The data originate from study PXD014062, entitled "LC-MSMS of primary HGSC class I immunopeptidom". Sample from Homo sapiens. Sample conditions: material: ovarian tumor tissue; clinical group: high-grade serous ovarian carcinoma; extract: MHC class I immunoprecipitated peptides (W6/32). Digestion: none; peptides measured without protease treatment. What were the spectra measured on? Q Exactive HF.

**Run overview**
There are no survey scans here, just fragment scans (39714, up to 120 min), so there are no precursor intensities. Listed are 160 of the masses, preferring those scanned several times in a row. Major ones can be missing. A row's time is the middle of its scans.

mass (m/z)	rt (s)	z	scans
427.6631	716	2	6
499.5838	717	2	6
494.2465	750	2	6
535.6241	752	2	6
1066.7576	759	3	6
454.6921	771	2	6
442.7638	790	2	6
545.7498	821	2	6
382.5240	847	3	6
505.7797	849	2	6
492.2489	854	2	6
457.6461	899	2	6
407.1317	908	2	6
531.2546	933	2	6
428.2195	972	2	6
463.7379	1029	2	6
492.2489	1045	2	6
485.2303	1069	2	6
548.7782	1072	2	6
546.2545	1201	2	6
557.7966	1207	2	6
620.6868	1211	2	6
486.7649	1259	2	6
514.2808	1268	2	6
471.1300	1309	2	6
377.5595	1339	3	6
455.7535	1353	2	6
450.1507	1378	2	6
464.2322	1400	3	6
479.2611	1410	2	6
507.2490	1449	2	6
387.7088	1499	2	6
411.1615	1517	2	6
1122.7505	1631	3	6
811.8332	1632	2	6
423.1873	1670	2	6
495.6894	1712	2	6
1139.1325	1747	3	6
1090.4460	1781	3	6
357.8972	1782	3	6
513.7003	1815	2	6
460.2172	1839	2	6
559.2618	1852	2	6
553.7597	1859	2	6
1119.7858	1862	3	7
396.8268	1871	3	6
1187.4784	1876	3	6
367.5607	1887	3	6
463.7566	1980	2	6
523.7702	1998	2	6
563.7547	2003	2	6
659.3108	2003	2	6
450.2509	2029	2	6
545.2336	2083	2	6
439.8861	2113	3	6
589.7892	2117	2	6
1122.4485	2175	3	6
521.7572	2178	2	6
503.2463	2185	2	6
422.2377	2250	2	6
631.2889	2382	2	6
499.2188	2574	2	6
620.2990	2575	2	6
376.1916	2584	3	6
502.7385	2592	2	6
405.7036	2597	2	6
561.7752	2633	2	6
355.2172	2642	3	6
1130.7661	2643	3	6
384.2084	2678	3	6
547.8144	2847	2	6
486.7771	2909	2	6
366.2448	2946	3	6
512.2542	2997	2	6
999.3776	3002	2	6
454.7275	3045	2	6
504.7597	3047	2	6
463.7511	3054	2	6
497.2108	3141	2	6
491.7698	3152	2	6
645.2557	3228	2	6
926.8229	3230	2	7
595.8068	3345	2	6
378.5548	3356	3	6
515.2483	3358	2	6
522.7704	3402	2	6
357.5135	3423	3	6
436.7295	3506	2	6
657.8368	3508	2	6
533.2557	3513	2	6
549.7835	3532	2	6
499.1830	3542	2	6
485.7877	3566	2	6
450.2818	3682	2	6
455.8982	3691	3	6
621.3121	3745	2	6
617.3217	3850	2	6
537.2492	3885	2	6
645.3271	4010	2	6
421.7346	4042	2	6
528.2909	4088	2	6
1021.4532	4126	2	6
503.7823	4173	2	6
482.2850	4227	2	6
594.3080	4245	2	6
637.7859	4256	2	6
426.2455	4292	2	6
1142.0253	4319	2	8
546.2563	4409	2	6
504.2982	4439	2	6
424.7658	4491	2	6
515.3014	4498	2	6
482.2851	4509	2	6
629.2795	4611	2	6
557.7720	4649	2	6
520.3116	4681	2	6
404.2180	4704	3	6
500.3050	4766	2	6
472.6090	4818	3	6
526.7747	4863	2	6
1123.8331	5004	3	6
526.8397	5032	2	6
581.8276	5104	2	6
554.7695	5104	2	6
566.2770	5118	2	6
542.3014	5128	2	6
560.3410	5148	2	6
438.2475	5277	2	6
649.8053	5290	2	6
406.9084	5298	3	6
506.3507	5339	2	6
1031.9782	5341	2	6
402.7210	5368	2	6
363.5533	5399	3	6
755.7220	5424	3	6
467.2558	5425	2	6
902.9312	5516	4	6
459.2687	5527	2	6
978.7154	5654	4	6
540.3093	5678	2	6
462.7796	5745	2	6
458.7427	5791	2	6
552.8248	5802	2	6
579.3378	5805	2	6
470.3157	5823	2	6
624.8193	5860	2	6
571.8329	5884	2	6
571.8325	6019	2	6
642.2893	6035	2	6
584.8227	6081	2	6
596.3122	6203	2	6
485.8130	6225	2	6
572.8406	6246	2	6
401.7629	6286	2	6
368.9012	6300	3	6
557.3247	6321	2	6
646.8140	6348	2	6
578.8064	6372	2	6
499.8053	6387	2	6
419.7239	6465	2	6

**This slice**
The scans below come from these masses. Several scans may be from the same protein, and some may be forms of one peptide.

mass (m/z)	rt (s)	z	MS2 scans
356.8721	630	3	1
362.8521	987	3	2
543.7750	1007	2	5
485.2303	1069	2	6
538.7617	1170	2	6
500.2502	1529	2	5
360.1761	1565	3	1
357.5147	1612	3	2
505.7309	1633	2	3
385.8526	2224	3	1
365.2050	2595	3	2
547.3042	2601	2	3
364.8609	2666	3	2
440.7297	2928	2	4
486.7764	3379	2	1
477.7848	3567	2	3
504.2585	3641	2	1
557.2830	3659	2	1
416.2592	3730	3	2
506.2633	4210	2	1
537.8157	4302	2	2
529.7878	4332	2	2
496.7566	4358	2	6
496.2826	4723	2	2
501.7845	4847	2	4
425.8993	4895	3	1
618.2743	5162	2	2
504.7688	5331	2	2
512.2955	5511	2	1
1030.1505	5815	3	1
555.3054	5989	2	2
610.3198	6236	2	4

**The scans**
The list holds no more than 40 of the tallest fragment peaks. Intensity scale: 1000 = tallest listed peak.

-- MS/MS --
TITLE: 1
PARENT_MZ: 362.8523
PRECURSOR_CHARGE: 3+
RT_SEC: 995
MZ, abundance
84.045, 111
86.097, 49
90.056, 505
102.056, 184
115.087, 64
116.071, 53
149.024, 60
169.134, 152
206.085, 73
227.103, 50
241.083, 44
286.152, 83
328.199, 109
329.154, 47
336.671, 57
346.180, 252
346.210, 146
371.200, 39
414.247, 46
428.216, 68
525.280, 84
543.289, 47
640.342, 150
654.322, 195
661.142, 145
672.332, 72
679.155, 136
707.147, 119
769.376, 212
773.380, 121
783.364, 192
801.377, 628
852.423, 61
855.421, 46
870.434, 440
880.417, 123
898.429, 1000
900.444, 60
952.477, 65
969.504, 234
Best hit: REKEEEPVA
Reliability: 0.90
Also possible: ERKEEEPVA (confidence 0.10)
The order of two neighbouring residues is in doubt.
Source protein: Abasic site processing protein HMCES (HMCES, Q96FZ2)
Ion assignments (first sequence):
mz,ion
84.05,Imm-E-H2O
90.06,y1
102.06,Imm-E
227.10,internal EP
286.15,b2
336.67,b5++
414.25,b3
525.28,b4-H2O
543.29,b4
654.32,b5-H2O
672.33,b5
773.38,a6
783.36,b6-H2O
801.38,b6
870.43,a7
880.42,b7-H2O
898.43,b7

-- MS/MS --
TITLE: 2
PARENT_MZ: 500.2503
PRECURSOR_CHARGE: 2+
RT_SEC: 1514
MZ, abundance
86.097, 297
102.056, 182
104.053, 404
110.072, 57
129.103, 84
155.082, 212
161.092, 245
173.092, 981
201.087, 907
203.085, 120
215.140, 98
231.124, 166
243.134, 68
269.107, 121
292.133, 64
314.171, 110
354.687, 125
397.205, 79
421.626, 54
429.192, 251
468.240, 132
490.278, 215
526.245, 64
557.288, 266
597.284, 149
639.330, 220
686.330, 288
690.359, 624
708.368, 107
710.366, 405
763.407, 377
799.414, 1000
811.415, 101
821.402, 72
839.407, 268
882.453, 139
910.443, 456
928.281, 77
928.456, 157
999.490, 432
Best hit: AELEKHMAA
Reliability: 0.99
Also possible: none
Source protein: Ribosome-binding protein 1 (RRBP1, Q9P2E9)
Ion assignments:
mz,ion
86.10,Imm-L/I
102.06,Imm-E
104.05,Imm-M
110.07,Imm-H
161.09,y2
173.09,a2
201.09,b2
203.09,internal MA
215.14,internal EL-CO
243.13,internal EL
269.11,internal HM
292.13,y3
314.17,b3
354.69,b6++
397.21,internal KHM
429.19,y4
468.24,internal KHMA
526.25,internal EKHM
557.29,y5
686.33,y6
690.36,b6-H2O
708.37,b6
799.41,y7
811.42,a7
821.40,b7-H2O
839.41,b7
882.45,a8
910.44,b8
928.46,y8
999.49,precursor

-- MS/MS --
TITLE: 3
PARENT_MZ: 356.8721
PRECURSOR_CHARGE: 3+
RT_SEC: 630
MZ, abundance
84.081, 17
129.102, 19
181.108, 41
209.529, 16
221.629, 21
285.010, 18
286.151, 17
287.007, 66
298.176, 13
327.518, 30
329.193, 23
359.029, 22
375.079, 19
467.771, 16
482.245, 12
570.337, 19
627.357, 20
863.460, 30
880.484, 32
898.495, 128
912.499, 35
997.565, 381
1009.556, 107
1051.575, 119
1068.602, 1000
Best hit: RERGPQRVA
Reliability: 0.90
Also possible: none
Source protein: Tumor necrosis factor ligand superfamily member 10 (TNFSF10, P50591)
Ion assignments:
mz,ion
221.63,b3++
286.15,b2
482.25,b4-NH3
570.34,y5
627.36,y6
863.46,b7-NH3
880.48,b7
912.50,y8
1068.60,precursor

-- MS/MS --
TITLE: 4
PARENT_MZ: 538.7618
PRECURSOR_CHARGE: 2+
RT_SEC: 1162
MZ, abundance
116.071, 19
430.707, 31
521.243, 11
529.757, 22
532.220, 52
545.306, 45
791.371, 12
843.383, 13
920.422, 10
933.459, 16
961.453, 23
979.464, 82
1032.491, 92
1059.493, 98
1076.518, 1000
Best hit: REMDTARTP
Reliability: 0.90
Also possible: none
Source protein: Cleavage and polyadenylation specificity factor subunit 6 (CPSF6, Q16630)
Ion assignments:
mz,ion
116.07,y1
430.71,b7++
529.76,precursor-H2O++
532.22,b4
545.31,y5
791.37,y7
843.38,b7-NH3
920.42,y8
933.46,a8
961.45,b8
1076.52,precursor

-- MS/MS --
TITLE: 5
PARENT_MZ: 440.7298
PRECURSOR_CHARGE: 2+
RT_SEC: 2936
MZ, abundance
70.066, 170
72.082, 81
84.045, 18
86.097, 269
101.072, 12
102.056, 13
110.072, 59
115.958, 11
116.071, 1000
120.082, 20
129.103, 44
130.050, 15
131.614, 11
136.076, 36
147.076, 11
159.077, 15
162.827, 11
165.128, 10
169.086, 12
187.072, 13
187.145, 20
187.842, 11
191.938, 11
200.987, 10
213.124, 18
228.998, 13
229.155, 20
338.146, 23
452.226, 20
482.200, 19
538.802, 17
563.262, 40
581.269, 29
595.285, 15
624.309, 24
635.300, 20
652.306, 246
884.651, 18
Best hit: AEHGSVALP
Reliability: 0.99
Also possible: none
Source protein: Talin-2 (TLN2, Q9Y4G6)
Ion assignments:
mz,ion
70.07,Imm-P
72.08,Imm-V
84.05,Imm-E-H2O
86.10,Imm-L/I
102.06,Imm-E
110.07,Imm-H
116.07,y1
229.16,y2
338.15,b3
482.20,b5
563.26,b6-H2O
581.27,b6
624.31,a7
652.31,b7

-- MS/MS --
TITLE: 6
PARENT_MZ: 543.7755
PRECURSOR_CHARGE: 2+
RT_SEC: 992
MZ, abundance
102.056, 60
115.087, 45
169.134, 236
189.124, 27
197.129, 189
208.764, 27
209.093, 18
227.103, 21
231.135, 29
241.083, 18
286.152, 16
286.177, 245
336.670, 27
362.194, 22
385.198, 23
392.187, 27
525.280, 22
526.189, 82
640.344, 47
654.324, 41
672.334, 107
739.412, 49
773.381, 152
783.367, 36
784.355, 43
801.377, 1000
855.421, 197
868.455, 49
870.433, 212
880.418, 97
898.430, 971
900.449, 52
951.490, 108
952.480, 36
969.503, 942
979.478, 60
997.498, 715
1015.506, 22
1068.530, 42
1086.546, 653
Same neutral mass as scan 1, in a different charge state and at about the same time. The peaks in common include scan 1's b2, b5, b5++, b6 and b7.
Best hit: REKEEEPVA
Reliability: 0.99
Also possible: none
Source protein: Abasic site processing protein HMCES (HMCES, Q96FZ2)
Ion assignments:
mz,ion
102.06,Imm-E
169.13,internal PV-CO
189.12,y2
197.13,internal PV
209.09,internal EP-H2O
227.10,internal EP
286.15,b2
286.18,y3
336.67,b5++
392.19,b6-H2O++
525.28,b4-H2O
654.32,b5-H2O
672.33,b5
773.38,a6
783.37,b6-H2O
784.36,b6-NH3
801.38,b6
870.43,a7
880.42,b7-H2O
898.43,b7
969.50,a8
997.50,b8
1086.55,precursor

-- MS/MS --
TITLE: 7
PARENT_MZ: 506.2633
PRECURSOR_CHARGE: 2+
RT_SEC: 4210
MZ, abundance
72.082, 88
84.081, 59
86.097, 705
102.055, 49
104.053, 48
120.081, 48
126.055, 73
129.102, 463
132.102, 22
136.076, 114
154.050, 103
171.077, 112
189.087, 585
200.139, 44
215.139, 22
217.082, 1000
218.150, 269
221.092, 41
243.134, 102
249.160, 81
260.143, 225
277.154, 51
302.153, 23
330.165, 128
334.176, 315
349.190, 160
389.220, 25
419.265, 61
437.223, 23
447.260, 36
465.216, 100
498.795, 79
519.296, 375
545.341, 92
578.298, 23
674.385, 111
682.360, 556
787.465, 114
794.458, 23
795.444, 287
Best hit: SEIYGLMKA
Reliability: 0.99
Also possible: none
Source protein: Glycerol kinase 3 (GK3, Q14409)
Ion assignments:
mz,ion
84.08,Imm-K-NH3
86.10,Imm-L/I
102.06,Imm-E
104.05,Imm-M
136.08,Imm-Y
189.09,a2
200.14,y2-H2O
215.14,internal EI-CO
217.08,b2
218.15,y2
221.09,internal YG
243.13,internal EI
249.16,internal IY-CO
260.14,internal MK
277.15,internal IY
302.15,internal GLM
330.17,b3
334.18,internal IYG
349.19,y3
447.26,internal IYGL
465.22,internal YGLM
519.30,y5
682.36,y6
795.44,y7

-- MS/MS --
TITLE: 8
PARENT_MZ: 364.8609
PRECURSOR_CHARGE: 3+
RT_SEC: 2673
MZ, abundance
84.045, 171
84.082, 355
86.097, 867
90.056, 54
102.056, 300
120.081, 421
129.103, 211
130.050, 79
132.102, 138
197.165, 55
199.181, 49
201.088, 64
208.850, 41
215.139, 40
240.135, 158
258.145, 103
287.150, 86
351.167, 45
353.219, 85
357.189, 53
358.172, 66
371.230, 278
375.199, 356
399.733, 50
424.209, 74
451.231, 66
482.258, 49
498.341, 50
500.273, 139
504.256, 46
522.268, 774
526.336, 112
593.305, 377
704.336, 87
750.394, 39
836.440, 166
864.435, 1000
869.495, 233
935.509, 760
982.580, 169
Best hit: KELEAFREA
Reliability: 0.99
Also possible: none
Source protein: Insulin-like growth factor 2 (IGF2, P01344)
Ion assignments:
mz,ion
84.05,Imm-E-H2O
84.08,Imm-K-NH3
86.10,Imm-L/I
90.06,y1
102.06,Imm-E
120.08,Imm-F
201.09,y2-H2O
240.14,b2-H2O
258.15,b2
353.22,b3-H2O
357.19,y3-H2O
358.17,y3-NH3
371.23,b3
375.20,y3
482.26,b4-H2O
500.27,b4
504.26,y4-H2O
522.27,y4
593.31,y5
704.34,y6-H2O

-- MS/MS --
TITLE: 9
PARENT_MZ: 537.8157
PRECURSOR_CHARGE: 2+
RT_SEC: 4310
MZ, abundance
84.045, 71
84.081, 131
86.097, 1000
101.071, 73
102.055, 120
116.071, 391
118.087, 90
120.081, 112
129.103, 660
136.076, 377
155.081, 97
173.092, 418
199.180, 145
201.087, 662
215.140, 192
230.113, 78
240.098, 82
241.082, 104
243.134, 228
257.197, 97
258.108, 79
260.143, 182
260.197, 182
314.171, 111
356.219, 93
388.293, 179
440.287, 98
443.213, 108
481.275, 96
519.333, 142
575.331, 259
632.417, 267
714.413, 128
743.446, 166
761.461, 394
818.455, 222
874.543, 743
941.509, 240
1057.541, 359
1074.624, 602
Best hit: AEIEIMKKL
Reliability: 0.99
Also possible: none
Source protein: Insulin-like growth factor 2 mRNA-binding protein 2 (IGF2BP2, Q9Y6M1)
Ion assignments:
mz,ion
84.05,Imm-E-H2O
84.08,Imm-K-NH3
86.10,Imm-L/I
102.06,Imm-E
173.09,a2
201.09,b2
215.14,internal EI-CO
243.13,internal EI
257.20,internal KK
260.14,internal MK
260.20,y2
314.17,b3
356.22,internal IEI
388.29,y3
443.21,b4
519.33,y4
632.42,y5
743.45,y6-H2O
761.46,y6
874.54,y7
1074.62,precursor

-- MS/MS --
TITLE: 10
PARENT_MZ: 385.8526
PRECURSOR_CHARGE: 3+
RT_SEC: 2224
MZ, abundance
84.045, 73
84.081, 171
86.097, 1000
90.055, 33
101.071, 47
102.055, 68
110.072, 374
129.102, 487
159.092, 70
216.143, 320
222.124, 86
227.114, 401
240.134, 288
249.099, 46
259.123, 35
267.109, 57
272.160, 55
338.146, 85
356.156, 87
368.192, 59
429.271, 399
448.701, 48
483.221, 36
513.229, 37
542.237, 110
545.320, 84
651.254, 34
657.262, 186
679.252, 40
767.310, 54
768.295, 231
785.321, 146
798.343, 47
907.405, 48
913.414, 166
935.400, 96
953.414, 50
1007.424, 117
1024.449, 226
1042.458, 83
Best hit: LEKQDWEHA
Reliability: 0.99
Also possible: none
Source protein: Signal transducer and activator of transcription 1-alpha/beta (STAT1, P42224)
Ion assignments:
mz,ion
84.05,Imm-E-H2O
84.08,Imm-K-NH3
86.10,Imm-L/I
90.06,y1
101.07,Imm-Q
102.06,Imm-E
110.07,Imm-H
159.09,Imm-W
227.11,y2
249.10,internal EH-H2O
267.11,internal EH
338.15,y3-H2O
356.16,y3
448.70,y7-NH3++
542.24,y4
657.26,y5
767.31,y6-H2O
768.30,y6-NH3
785.32,y6
913.41,y7
1024.45,y8-H2O
1042.46,y8

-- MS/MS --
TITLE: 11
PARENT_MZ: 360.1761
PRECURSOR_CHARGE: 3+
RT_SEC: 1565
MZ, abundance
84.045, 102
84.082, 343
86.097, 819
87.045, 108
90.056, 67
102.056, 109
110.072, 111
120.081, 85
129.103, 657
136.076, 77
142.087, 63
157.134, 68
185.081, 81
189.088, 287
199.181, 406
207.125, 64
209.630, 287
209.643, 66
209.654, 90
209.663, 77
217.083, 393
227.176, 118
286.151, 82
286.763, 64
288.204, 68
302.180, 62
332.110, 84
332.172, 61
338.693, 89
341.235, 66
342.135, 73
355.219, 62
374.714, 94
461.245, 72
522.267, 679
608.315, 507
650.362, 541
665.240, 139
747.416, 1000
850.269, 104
Best hit: SEDPKFREA
Reliability: 0.98
Also possible: none
Source protein: Vinculin (VCL, P18206)
Ion assignments:
mz,ion
84.05,Imm-E-H2O
84.08,Imm-K-NH3
90.06,y1
102.06,Imm-E
120.08,Imm-F
189.09,a2
217.08,b2
332.11,b3
522.27,y4
650.36,y5
747.42,y6

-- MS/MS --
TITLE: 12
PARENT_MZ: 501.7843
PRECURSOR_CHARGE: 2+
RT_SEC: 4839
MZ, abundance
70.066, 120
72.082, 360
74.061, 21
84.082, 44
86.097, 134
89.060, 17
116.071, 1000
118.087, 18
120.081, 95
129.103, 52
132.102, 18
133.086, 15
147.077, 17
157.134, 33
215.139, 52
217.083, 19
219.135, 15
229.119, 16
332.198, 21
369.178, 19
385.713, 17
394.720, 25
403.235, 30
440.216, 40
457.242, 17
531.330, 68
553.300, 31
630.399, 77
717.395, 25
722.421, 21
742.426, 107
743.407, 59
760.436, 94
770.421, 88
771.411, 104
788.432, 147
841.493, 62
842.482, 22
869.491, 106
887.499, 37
Best hit: QEKALFAVP
Reliability: 0.98
Also possible: none
Source protein: Cleavage and polyadenylation specificity factor subunit 5 (NUDT21, O43809)
Ion assignments:
mz,ion
70.07,Imm-P
72.08,Imm-V
84.08,Imm-K-NH3
86.10,Imm-L/I
116.07,y1
120.08,Imm-F
215.14,y2
332.20,internal ALF
369.18,b3-NH3
385.71,b7-H2O++
394.72,b7++
403.24,internal ALFA
440.22,b4-NH3
457.24,b4
553.30,b5-NH3
717.40,b6
760.44,a7
770.42,b7-H2O
771.41,b7-NH3
788.43,b7
869.49,b8-H2O
887.50,b8

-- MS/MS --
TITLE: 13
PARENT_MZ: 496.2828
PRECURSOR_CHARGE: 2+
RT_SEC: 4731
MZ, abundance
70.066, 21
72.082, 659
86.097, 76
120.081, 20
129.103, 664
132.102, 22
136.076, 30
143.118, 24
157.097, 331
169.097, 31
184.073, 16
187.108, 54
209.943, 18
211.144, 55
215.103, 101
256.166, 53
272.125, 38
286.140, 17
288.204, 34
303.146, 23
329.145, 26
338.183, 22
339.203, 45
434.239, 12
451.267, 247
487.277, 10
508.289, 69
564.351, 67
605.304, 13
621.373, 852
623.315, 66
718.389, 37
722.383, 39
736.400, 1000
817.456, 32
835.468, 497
Best hit: GVVDGIYRL
Reliability: 0.99
Also possible: none
Source protein: Rho GTPase-activating protein 30 (ARHGAP30, Q7Z6I6) (or a close relative)
Ion assignments:
mz,ion
72.08,Imm-V
86.10,Imm-L/I
129.10,a2
132.10,y1
136.08,Imm-Y
157.10,b2
187.11,internal VD-CO
215.10,internal VD
256.17,b3
272.13,internal VDG
286.14,internal DGI
288.20,y2
434.24,y3-NH3
451.27,y3
487.28,precursor-H2O++
564.35,y4
621.37,y5
718.39,y6-H2O
736.40,y6
817.46,y7-H2O
835.47,y7

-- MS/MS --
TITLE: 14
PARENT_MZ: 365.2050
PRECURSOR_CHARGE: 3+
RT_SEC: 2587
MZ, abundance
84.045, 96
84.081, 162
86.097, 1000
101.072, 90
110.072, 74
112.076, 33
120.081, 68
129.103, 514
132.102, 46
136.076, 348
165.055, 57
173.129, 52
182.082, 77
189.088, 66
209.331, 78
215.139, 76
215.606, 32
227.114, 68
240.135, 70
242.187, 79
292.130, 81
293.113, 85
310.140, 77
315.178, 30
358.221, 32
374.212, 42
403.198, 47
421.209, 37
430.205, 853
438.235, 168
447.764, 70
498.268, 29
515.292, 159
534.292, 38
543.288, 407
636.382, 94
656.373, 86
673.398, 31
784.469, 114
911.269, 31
Best hit: SRADLIKQY
Reliability: 0.99
Also possible: none
Source protein: Inactive hydroxysteroid dehydrogenase-like protein 1 (HSDL1, Q3SXM5)
Ion assignments:
mz,ion
84.05,Imm-Q-NH3
84.08,Imm-K-NH3
86.10,Imm-L/I
101.07,Imm-Q
136.08,Imm-Y
182.08,y1
215.61,b4++
227.11,b2-NH3
242.19,internal IK
292.13,y2-H2O
293.11,y2-NH3
310.14,y2
315.18,b3
421.21,y3-NH3
430.21,b4
438.24,y3
447.76,b8-H2O++
515.29,a5
534.29,y4-NH3
543.29,b5
656.37,b6
784.47,b7

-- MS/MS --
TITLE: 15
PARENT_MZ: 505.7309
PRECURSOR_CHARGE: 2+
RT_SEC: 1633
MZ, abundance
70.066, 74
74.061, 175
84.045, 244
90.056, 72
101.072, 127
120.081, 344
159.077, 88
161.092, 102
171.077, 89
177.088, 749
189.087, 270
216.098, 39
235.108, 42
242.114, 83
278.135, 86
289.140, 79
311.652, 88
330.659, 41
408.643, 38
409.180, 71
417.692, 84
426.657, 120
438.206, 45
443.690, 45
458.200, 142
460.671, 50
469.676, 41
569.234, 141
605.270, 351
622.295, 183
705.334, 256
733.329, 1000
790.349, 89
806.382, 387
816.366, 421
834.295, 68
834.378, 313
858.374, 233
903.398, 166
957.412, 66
Best hit: GERDFQTSA
Reliability: 0.99
Also possible: none
Source protein: KAT8 regulatory NSL complex subunit 3 (KANSL3, Q9P2N6)
Ion assignments:
mz,ion
74.06,Imm-T
84.05,Imm-E-H2O
90.06,y1
101.07,Imm-Q
120.08,Imm-F
159.08,a2
161.09,internal TS-CO
171.08,internal TS-H2O
177.09,y2
189.09,internal TS
278.14,y3
409.18,b7-NH3++
417.69,b7++
458.20,b4
605.27,b5
705.33,a6
733.33,b6
806.38,y7-H2O
816.37,b7-H2O
834.38,b7
903.40,b8-H2O

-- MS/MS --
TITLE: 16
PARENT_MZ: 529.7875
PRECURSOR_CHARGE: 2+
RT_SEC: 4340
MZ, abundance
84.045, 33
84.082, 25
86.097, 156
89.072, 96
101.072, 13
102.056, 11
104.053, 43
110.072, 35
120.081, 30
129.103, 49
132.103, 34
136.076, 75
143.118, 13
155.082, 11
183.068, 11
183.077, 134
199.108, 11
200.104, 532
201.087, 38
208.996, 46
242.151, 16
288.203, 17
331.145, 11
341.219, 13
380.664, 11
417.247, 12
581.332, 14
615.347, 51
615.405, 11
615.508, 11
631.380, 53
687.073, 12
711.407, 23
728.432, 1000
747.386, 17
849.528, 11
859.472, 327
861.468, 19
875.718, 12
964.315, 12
Best hit: AQMPTIERL
Reliability: 0.99
Also possible: none
Source protein: Caspase-4 (CASP4, P49662)
Ion assignments:
mz,ion
84.05,Imm-E-H2O
86.10,Imm-L/I
101.07,Imm-Q
102.06,Imm-E
104.05,Imm-M
132.10,y1
183.08,b2-NH3
199.11,internal PT
200.10,b2
288.20,y2
331.15,b3
417.25,y3
631.38,y5
711.41,y6-NH3
728.43,y6
859.47,y7

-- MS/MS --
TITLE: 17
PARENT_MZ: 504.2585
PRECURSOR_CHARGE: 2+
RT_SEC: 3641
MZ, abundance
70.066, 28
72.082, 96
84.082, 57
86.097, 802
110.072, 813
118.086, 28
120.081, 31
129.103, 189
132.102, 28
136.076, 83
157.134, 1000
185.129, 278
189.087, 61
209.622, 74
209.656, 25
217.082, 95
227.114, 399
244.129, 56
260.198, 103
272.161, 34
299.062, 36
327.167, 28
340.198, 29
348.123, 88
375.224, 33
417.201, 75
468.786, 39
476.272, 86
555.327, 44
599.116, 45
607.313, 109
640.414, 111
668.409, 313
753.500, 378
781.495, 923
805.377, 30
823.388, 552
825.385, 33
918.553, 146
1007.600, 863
Best hit: AISEMTDKL
Reliability: 0.99
Also possible: none
Source protein: ADP-ribosylation factor 4 (ARF4, P18085)
Ion assignments:
mz,ion
84.08,Imm-K-NH3
86.10,Imm-L/I
132.10,y1
157.13,a2
185.13,b2
260.20,y2
272.16,b3
348.12,internal SEM
375.22,y3
476.27,y4
607.31,y5
805.38,y7-H2O
823.39,y7

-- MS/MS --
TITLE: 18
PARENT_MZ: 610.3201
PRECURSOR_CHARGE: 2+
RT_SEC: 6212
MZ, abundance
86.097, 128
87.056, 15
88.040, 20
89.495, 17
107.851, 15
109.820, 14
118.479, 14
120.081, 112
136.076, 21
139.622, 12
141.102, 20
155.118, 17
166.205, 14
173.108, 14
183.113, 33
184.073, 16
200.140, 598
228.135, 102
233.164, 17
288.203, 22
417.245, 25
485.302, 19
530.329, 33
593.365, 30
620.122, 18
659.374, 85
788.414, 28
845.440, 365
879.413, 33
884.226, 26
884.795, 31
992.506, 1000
Best hit: NIFGEELERL
Reliability: 0.99
Also possible: none
Source protein: Protein Tob1 (TOB1, P50616)
Ion assignments:
mz,ion
86.10,Imm-L/I
87.06,a1
120.08,Imm-F
200.14,a2
228.14,b2
288.20,y2
417.25,y3
530.33,y4
659.37,y5
788.41,y6
845.44,y7
992.51,y8

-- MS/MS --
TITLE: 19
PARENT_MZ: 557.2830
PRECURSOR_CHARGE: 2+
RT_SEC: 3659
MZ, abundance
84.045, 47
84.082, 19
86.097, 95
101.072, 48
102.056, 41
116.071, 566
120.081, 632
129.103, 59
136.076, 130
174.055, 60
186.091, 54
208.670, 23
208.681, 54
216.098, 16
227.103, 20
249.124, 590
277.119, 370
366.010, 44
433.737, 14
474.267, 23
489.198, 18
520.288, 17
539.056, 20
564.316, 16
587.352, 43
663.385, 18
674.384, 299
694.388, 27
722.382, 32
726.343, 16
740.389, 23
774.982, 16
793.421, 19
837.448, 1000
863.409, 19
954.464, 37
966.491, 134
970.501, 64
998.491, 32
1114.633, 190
Best hit: FEYSIRTTP
Reliability: 0.99
Also possible: none
Source protein: Kelch-like protein 8 (KLHL8, Q9P2G9)
Ion assignments:
mz,ion
84.05,Imm-E-H2O
86.10,Imm-L/I
102.06,Imm-E
116.07,y1
120.08,Imm-F
136.08,Imm-Y
249.12,a2
277.12,b2
474.27,y4
520.29,internal YSIR
587.35,y5
674.38,y6
837.45,y7
966.49,y8
970.50,a8
998.49,b8

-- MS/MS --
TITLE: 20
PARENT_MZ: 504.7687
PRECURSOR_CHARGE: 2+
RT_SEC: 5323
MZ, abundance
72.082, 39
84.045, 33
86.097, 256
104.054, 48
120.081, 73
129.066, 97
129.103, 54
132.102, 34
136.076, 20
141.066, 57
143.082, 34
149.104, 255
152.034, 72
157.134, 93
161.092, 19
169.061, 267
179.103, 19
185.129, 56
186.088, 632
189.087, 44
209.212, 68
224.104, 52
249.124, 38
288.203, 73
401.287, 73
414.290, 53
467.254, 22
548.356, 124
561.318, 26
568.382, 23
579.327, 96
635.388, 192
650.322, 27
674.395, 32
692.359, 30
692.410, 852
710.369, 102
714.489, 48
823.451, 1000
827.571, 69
Best hit: GQMGSFIRL
Reliability: 0.99
Also possible: none
Source protein: mRNA export factor GLE1 (GLE1, Q53GS7)
Ion assignments:
mz,ion
84.05,Imm-Q-NH3
86.10,Imm-L/I
104.05,Imm-M
120.08,Imm-F
132.10,y1
169.06,b2-NH3
186.09,b2
288.20,y2
401.29,y3
467.25,y8-H2O++
548.36,y4
635.39,y5
674.40,y6-H2O
692.41,y6
823.45,y7

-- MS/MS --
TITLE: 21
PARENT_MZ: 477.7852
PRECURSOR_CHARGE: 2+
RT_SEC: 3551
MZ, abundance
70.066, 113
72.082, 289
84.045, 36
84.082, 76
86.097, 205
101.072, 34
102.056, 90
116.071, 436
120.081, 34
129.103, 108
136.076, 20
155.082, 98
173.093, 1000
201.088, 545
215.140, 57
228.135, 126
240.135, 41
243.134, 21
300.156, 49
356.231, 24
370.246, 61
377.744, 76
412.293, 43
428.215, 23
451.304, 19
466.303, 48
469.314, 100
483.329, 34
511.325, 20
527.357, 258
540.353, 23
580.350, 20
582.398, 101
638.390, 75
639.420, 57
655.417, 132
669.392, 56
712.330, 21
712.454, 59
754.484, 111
Best hit: AEVQKLLGP
Reliability: 0.99
Also possible: none
Source protein: Mesothelin (MSLN, Q13421)
Ion assignments:
mz,ion
70.07,Imm-P
72.08,Imm-V
84.05,Imm-E-H2O
84.08,Imm-K-NH3
86.10,Imm-L/I
101.07,Imm-Q
102.06,Imm-E
116.07,y1
155.08,y2-H2O
173.09,y2
201.09,b2
228.14,internal VQ
300.16,b3
356.23,internal VQK
370.25,internal QKL
377.74,y7++
412.29,internal KLLG
428.22,b4
469.31,internal VQKL
483.33,internal QKLL
527.36,y5
638.39,y6-NH3
655.42,y6
669.39,b6
754.48,y7

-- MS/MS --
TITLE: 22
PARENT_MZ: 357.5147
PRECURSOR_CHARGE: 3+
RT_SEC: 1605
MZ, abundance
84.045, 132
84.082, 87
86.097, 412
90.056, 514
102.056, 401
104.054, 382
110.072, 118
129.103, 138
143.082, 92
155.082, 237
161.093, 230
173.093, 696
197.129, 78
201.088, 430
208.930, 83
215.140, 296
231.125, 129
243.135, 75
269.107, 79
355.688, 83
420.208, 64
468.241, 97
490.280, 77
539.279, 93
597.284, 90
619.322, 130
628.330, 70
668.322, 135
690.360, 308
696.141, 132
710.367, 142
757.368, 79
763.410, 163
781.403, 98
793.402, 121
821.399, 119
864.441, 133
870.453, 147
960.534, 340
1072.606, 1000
Compared with scan 2, this peptide measures about 71.04 Da heavier. Shared peaks include that scan's b2 and y2. Shifted by that mass: that scan's y5 to 628.33 (y6 here), y6 to 757.37 (y7 here), y7 to 870.45 (y8 here).
Best hit: AELEKHMAAA
Reliability: 0.99
Also possible: none
Source protein: Ribosome-binding protein 1 (RRBP1, Q9P2E9)
Ion assignments:
mz,ion
84.05,Imm-E-H2O
84.08,Imm-K-NH3
86.10,Imm-L/I
90.06,y1
102.06,Imm-E
104.05,Imm-M
110.07,Imm-H
143.08,y2-H2O
161.09,y2
173.09,a2
201.09,b2
215.14,internal EL-CO
243.14,internal EL
269.11,internal HM
420.21,b7++
468.24,internal KHMA
628.33,y6
690.36,b6-H2O
757.37,y7
821.40,b7-H2O
870.45,y8

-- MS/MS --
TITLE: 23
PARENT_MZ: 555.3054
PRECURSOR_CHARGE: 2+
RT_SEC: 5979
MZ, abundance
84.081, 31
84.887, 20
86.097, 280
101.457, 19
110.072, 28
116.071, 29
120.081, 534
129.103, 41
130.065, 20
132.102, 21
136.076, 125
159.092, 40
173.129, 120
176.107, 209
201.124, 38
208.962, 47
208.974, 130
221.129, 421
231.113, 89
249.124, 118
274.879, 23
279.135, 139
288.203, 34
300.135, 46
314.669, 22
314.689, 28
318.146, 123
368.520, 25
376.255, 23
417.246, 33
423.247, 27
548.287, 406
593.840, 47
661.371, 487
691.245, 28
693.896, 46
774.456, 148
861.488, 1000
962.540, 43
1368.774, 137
Best hit: FTSLLMERL
Reliability: 0.99
Also possible: none
Source protein: Tubulin alpha-1A chain (TUBA1A, Q71U36) (or a close relative)
Ion assignments:
mz,ion
86.10,Imm-L/I
120.08,Imm-F
132.10,y1
173.13,internal SL-CO
201.12,internal SL
221.13,a2
231.11,b2-H2O
249.12,b2
288.20,y2
318.15,b3-H2O
417.25,y3
548.29,y4
661.37,y5
774.46,y6
861.49,y7
962.54,y8

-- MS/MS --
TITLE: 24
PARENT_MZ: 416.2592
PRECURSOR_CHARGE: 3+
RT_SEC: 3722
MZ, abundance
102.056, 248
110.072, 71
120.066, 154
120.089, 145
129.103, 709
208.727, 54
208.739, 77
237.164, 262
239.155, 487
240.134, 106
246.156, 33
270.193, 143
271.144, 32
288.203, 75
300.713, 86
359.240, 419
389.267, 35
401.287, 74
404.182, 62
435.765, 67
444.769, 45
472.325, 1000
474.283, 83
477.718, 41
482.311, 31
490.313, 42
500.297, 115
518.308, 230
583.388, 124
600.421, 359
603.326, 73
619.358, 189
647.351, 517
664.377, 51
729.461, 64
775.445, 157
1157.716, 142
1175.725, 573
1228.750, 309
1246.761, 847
Best hit: RLFTEKILRA
Reliability: 0.99
Also possible: none
Source protein: Little elongation complex subunit 2 (ICE2, Q659A1)
Ion assignments:
mz,ion
102.06,Imm-E
246.16,y2
270.19,b2
300.71,y5++
359.24,y3
389.27,a3
435.77,b7-H2O++
444.77,b7++
472.33,y4
490.31,a4
500.30,b4-H2O
518.31,b4
583.39,y5-NH3
600.42,y5
619.36,a5
647.35,b5
729.46,y6
775.45,b6
1157.72,b9
1246.76,precursor

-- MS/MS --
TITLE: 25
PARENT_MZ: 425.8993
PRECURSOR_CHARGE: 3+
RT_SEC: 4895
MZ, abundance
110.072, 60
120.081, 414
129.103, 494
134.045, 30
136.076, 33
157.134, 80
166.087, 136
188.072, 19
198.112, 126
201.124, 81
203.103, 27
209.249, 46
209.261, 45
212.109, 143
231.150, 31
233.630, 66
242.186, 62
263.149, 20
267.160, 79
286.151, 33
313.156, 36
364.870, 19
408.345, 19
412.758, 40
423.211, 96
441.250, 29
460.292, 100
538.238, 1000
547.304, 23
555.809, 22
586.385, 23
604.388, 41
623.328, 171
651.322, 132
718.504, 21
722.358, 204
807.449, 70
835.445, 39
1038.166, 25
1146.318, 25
Best hit: REHDIAIKFF
Reliability: 0.99
Also possible: none
Source protein: Cell division cycle protein 27 homolog (CDC27, P30260)
Ion assignments:
mz,ion
110.07,Imm-H
120.08,Imm-F
166.09,y1
203.10,b3-H2O++
212.11,b3++
242.19,internal IK
286.15,b2
313.16,y2
423.21,b3
441.25,y3
460.29,internal AIKF
538.24,b4
555.81,b9++
623.33,a5
651.32,b5
722.36,b6
807.45,a7
835.45,b7

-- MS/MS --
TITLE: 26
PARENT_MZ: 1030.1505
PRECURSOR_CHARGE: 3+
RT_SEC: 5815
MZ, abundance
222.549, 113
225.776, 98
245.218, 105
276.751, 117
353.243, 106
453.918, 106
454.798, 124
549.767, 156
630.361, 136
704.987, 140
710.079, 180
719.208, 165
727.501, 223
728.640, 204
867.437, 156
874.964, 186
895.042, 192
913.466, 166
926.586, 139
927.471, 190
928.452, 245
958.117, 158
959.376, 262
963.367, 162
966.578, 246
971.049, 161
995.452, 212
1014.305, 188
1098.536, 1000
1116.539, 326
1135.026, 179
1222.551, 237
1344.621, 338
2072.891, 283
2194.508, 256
Best hit: no confident match

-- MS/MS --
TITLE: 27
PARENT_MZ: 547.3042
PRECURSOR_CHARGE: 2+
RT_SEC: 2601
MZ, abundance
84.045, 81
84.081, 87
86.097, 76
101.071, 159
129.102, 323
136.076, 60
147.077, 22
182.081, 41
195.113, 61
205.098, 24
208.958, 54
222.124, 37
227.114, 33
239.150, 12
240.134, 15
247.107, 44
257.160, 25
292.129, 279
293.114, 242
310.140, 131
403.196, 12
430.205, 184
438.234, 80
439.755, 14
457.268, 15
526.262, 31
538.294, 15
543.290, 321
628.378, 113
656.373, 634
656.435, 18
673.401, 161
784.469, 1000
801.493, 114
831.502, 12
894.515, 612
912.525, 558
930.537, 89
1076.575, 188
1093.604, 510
Same neutral mass as scan 14, at another charge and at about the same time. Shared peaks include that scan's b4, b5, b6, b7, y1, y2 and y3.
Best hit: SRADLIKQY
Reliability: 0.99
Also possible: none
Source protein: Inactive hydroxysteroid dehydrogenase-like protein 1 (HSDL1, Q3SXM5)
Ion assignments:
mz,ion
84.05,Imm-Q-NH3
84.08,Imm-K-NH3
86.10,Imm-L/I
101.07,Imm-Q
136.08,Imm-Y
182.08,y1
227.11,b2-NH3
257.16,internal KQ
292.13,y2-H2O
293.11,y2-NH3
310.14,y2
430.21,b4
438.23,y3
526.26,b5-NH3
538.29,precursor-H2O++
543.29,b5
628.38,a6
656.37,b6
784.47,b7
894.52,b8-H2O
912.53,b8
1093.60,precursor

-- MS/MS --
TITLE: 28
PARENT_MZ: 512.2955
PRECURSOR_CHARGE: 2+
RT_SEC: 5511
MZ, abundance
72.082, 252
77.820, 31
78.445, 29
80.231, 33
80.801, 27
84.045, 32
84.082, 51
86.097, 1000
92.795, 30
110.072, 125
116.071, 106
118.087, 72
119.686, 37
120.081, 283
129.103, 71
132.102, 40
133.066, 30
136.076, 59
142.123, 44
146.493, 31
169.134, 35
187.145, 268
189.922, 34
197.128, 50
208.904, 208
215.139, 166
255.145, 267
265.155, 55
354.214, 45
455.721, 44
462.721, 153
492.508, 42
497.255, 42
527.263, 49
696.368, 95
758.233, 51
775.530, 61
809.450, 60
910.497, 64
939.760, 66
Best hit: ITINDIVHV
Reliability: 0.99
Also possible: none
Source protein: ATP-dependent RNA helicase DHX30 (DHX30, Q7L2E3)
Ion assignments:
mz,ion
72.08,Imm-V
86.10,Imm-L/I
110.07,Imm-H
118.09,y1
187.15,a2
197.13,b2-H2O
215.14,b2
255.15,y2
354.21,y3
696.37,y6
809.45,y7
910.50,y8

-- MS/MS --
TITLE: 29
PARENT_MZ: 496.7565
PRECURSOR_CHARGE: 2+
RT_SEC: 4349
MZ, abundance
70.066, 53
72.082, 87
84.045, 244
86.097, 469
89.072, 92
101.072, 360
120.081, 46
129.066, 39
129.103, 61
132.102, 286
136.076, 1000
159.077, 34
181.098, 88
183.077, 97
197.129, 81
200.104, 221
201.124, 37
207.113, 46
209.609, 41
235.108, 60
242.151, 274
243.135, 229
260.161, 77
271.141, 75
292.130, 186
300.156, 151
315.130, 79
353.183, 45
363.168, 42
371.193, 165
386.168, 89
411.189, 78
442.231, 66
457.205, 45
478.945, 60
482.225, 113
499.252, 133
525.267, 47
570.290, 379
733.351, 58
Best hit: AQADLAYQL
Reliability: 0.90
Also possible: none
Ion assignments:
mz,ion
84.05,Imm-Q-NH3
86.10,Imm-L/I
101.07,Imm-Q
132.10,y1
136.08,Imm-Y
183.08,b2-NH3
200.10,b2
207.11,internal AY-CO
235.11,internal AY
242.15,y2-H2O
243.14,y2-NH3
260.16,y2
271.14,b3
292.13,internal YQ
300.16,internal ADL
315.13,internal QAD
363.17,internal AYQ
371.19,internal ADLA
386.17,b4
482.23,b5-NH3
499.25,b5
570.29,b6
733.35,b7

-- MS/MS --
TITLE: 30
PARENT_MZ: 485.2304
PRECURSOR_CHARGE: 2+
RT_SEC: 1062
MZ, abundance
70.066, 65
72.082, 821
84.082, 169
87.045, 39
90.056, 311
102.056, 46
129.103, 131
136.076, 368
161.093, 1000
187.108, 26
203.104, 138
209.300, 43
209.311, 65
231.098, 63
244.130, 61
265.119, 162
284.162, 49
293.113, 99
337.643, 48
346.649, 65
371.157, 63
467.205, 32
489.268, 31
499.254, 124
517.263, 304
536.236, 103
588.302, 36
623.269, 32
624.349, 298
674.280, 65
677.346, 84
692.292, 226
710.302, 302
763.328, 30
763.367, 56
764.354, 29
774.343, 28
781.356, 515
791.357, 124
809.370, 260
Best hit: YEKDSSVAA
Reliability: 0.99
Also possible: none
Source protein: Cleavage and polyadenylation specificity factor subunit 5 (NUDT21, O43809)
Ion assignments:
mz,ion
72.08,Imm-V
84.08,Imm-K-NH3
90.06,y1
102.06,Imm-E
136.08,Imm-Y
161.09,y2
187.11,internal SV
244.13,internal KD
265.12,a2
293.11,b2
346.65,b6-H2O++
536.24,b4
623.27,b5
677.35,y7
692.29,b6-H2O
710.30,b6
791.36,b7-H2O
809.37,b7

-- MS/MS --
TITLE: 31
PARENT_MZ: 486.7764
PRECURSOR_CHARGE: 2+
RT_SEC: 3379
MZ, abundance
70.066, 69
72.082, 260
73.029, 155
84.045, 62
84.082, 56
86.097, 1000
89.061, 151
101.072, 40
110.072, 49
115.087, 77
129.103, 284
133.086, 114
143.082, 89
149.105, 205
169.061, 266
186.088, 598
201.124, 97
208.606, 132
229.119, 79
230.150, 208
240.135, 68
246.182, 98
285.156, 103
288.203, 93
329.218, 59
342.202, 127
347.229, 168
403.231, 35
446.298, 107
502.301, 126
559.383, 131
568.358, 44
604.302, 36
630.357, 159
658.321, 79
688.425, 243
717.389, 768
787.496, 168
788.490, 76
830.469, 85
Best hit: AAISQVDRL
Reliability: 0.99
Also possible: none
Source protein: Clathrin light chain A (CLTA, P09496)
Ion assignments:
mz,ion
72.08,Imm-V
84.05,Imm-Q-NH3
86.10,Imm-L/I
101.07,Imm-Q
115.09,a2
143.08,b2
288.20,y2
403.23,y3
502.30,y4
630.36,y5
717.39,y6
830.47,y7

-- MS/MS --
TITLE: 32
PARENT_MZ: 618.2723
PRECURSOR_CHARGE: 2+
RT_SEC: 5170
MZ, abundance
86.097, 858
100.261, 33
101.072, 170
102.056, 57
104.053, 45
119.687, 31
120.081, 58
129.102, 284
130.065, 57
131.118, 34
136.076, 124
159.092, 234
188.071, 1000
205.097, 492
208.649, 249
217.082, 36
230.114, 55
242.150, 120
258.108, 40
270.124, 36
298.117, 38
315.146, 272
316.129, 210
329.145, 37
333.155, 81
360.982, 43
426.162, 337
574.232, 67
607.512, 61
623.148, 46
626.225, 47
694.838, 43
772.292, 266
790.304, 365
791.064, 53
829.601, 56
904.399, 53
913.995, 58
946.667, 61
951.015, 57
Best hit: QEAGGMSELQW
Reliability: 0.99
Also possible: none
Source protein: Matrilysin (MMP7, P09237)
Ion assignments:
mz,ion
86.10,Imm-L/I
101.07,a1
102.06,Imm-E
104.05,Imm-M
159.09,Imm-W
205.10,y1
217.08,internal SE
230.11,a2
242.15,internal LQ
258.11,b2
315.15,y2-H2O
316.13,y2-NH3
329.15,b3
333.16,y2
426.16,b5-NH3
574.23,b6
772.29,b8-H2O
790.30,b8

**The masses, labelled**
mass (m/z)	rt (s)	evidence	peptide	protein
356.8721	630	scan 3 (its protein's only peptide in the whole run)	RERGPQRVA	TNFSF10 (rests on one peptide)
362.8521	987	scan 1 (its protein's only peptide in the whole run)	REKEEEPVA	HMCES (rests on one peptide)
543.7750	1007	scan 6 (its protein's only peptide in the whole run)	REKEEEPVA	HMCES (rests on one peptide)
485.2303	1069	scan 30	YEKDSSVAA	NUDT21
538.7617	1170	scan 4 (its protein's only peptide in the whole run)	REMDTARTP	CPSF6 (rests on one peptide)
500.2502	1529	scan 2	AELEKHMAA	RRBP1
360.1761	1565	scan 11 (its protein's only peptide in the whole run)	SEDPKFREA	VCL (rests on one peptide)
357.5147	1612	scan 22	AELEKHMAAA	RRBP1
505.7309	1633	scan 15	GERDFQTSA	KANSL3
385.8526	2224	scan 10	LEKQDWEHA	STAT1
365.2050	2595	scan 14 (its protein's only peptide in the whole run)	SRADLIKQY	HSDL1 (rests on one peptide)
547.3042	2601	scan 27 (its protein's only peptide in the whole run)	SRADLIKQY	HSDL1 (rests on one peptide)
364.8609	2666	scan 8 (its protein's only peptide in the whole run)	KELEAFREA	IGF2 (rests on one peptide)
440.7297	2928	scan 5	AEHGSVALP	TLN2
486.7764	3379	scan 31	AAISQVDRL	CLTA
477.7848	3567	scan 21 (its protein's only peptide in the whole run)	AEVQKLLGP	MSLN (rests on one peptide)
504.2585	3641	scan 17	AISEMTDKL	ARF4
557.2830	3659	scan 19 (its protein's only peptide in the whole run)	FEYSIRTTP	KLHL8 (rests on one peptide)
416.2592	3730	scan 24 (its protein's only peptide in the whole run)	RLFTEKILRA	ICE2 (rests on one peptide)
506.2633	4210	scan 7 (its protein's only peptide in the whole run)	SEIYGLMKA	GK3 (rests on one peptide)
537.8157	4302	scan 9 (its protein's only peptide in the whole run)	AEIEIMKKL	IGF2BP2 (rests on one peptide)
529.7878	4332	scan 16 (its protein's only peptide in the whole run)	AQMPTIERL	CASP4 (rests on one peptide)
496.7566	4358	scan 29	AQADLAYQL	-
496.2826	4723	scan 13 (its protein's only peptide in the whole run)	GVVDGIYRL	ARHGAP30 (or a close relative) (rests on one peptide)
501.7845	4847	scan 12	QEKALFAVP	NUDT21
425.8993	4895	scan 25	REHDIAIKFF	CDC27
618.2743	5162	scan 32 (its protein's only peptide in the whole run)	QEAGGMSELQW	MMP7 (rests on one peptide)
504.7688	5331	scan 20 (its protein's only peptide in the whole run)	GQMGSFIRL	GLE1 (rests on one peptide)
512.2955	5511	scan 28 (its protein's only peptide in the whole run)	ITINDIVHV	DHX30 (rests on one peptide)
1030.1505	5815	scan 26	unlabelled	-
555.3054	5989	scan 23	FTSLLMERL	TUBA1A (or a close relative)
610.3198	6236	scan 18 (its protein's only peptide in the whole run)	NIFGEELERL	TOB1 (rests on one peptide)

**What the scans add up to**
- Scans 2 and 22: 2 peptides of Ribosome-binding protein 1 (RRBP1, Q9P2E9). These scans cover residues 1203-1212 of its 1410 residues.
- Scans 12 and 30: 2 peptides of Cleavage and polyadenylation specificity factor subunit 5 (NUDT21, O43809). These scans cover residues 54-62 and 180-188 of its 227 residues.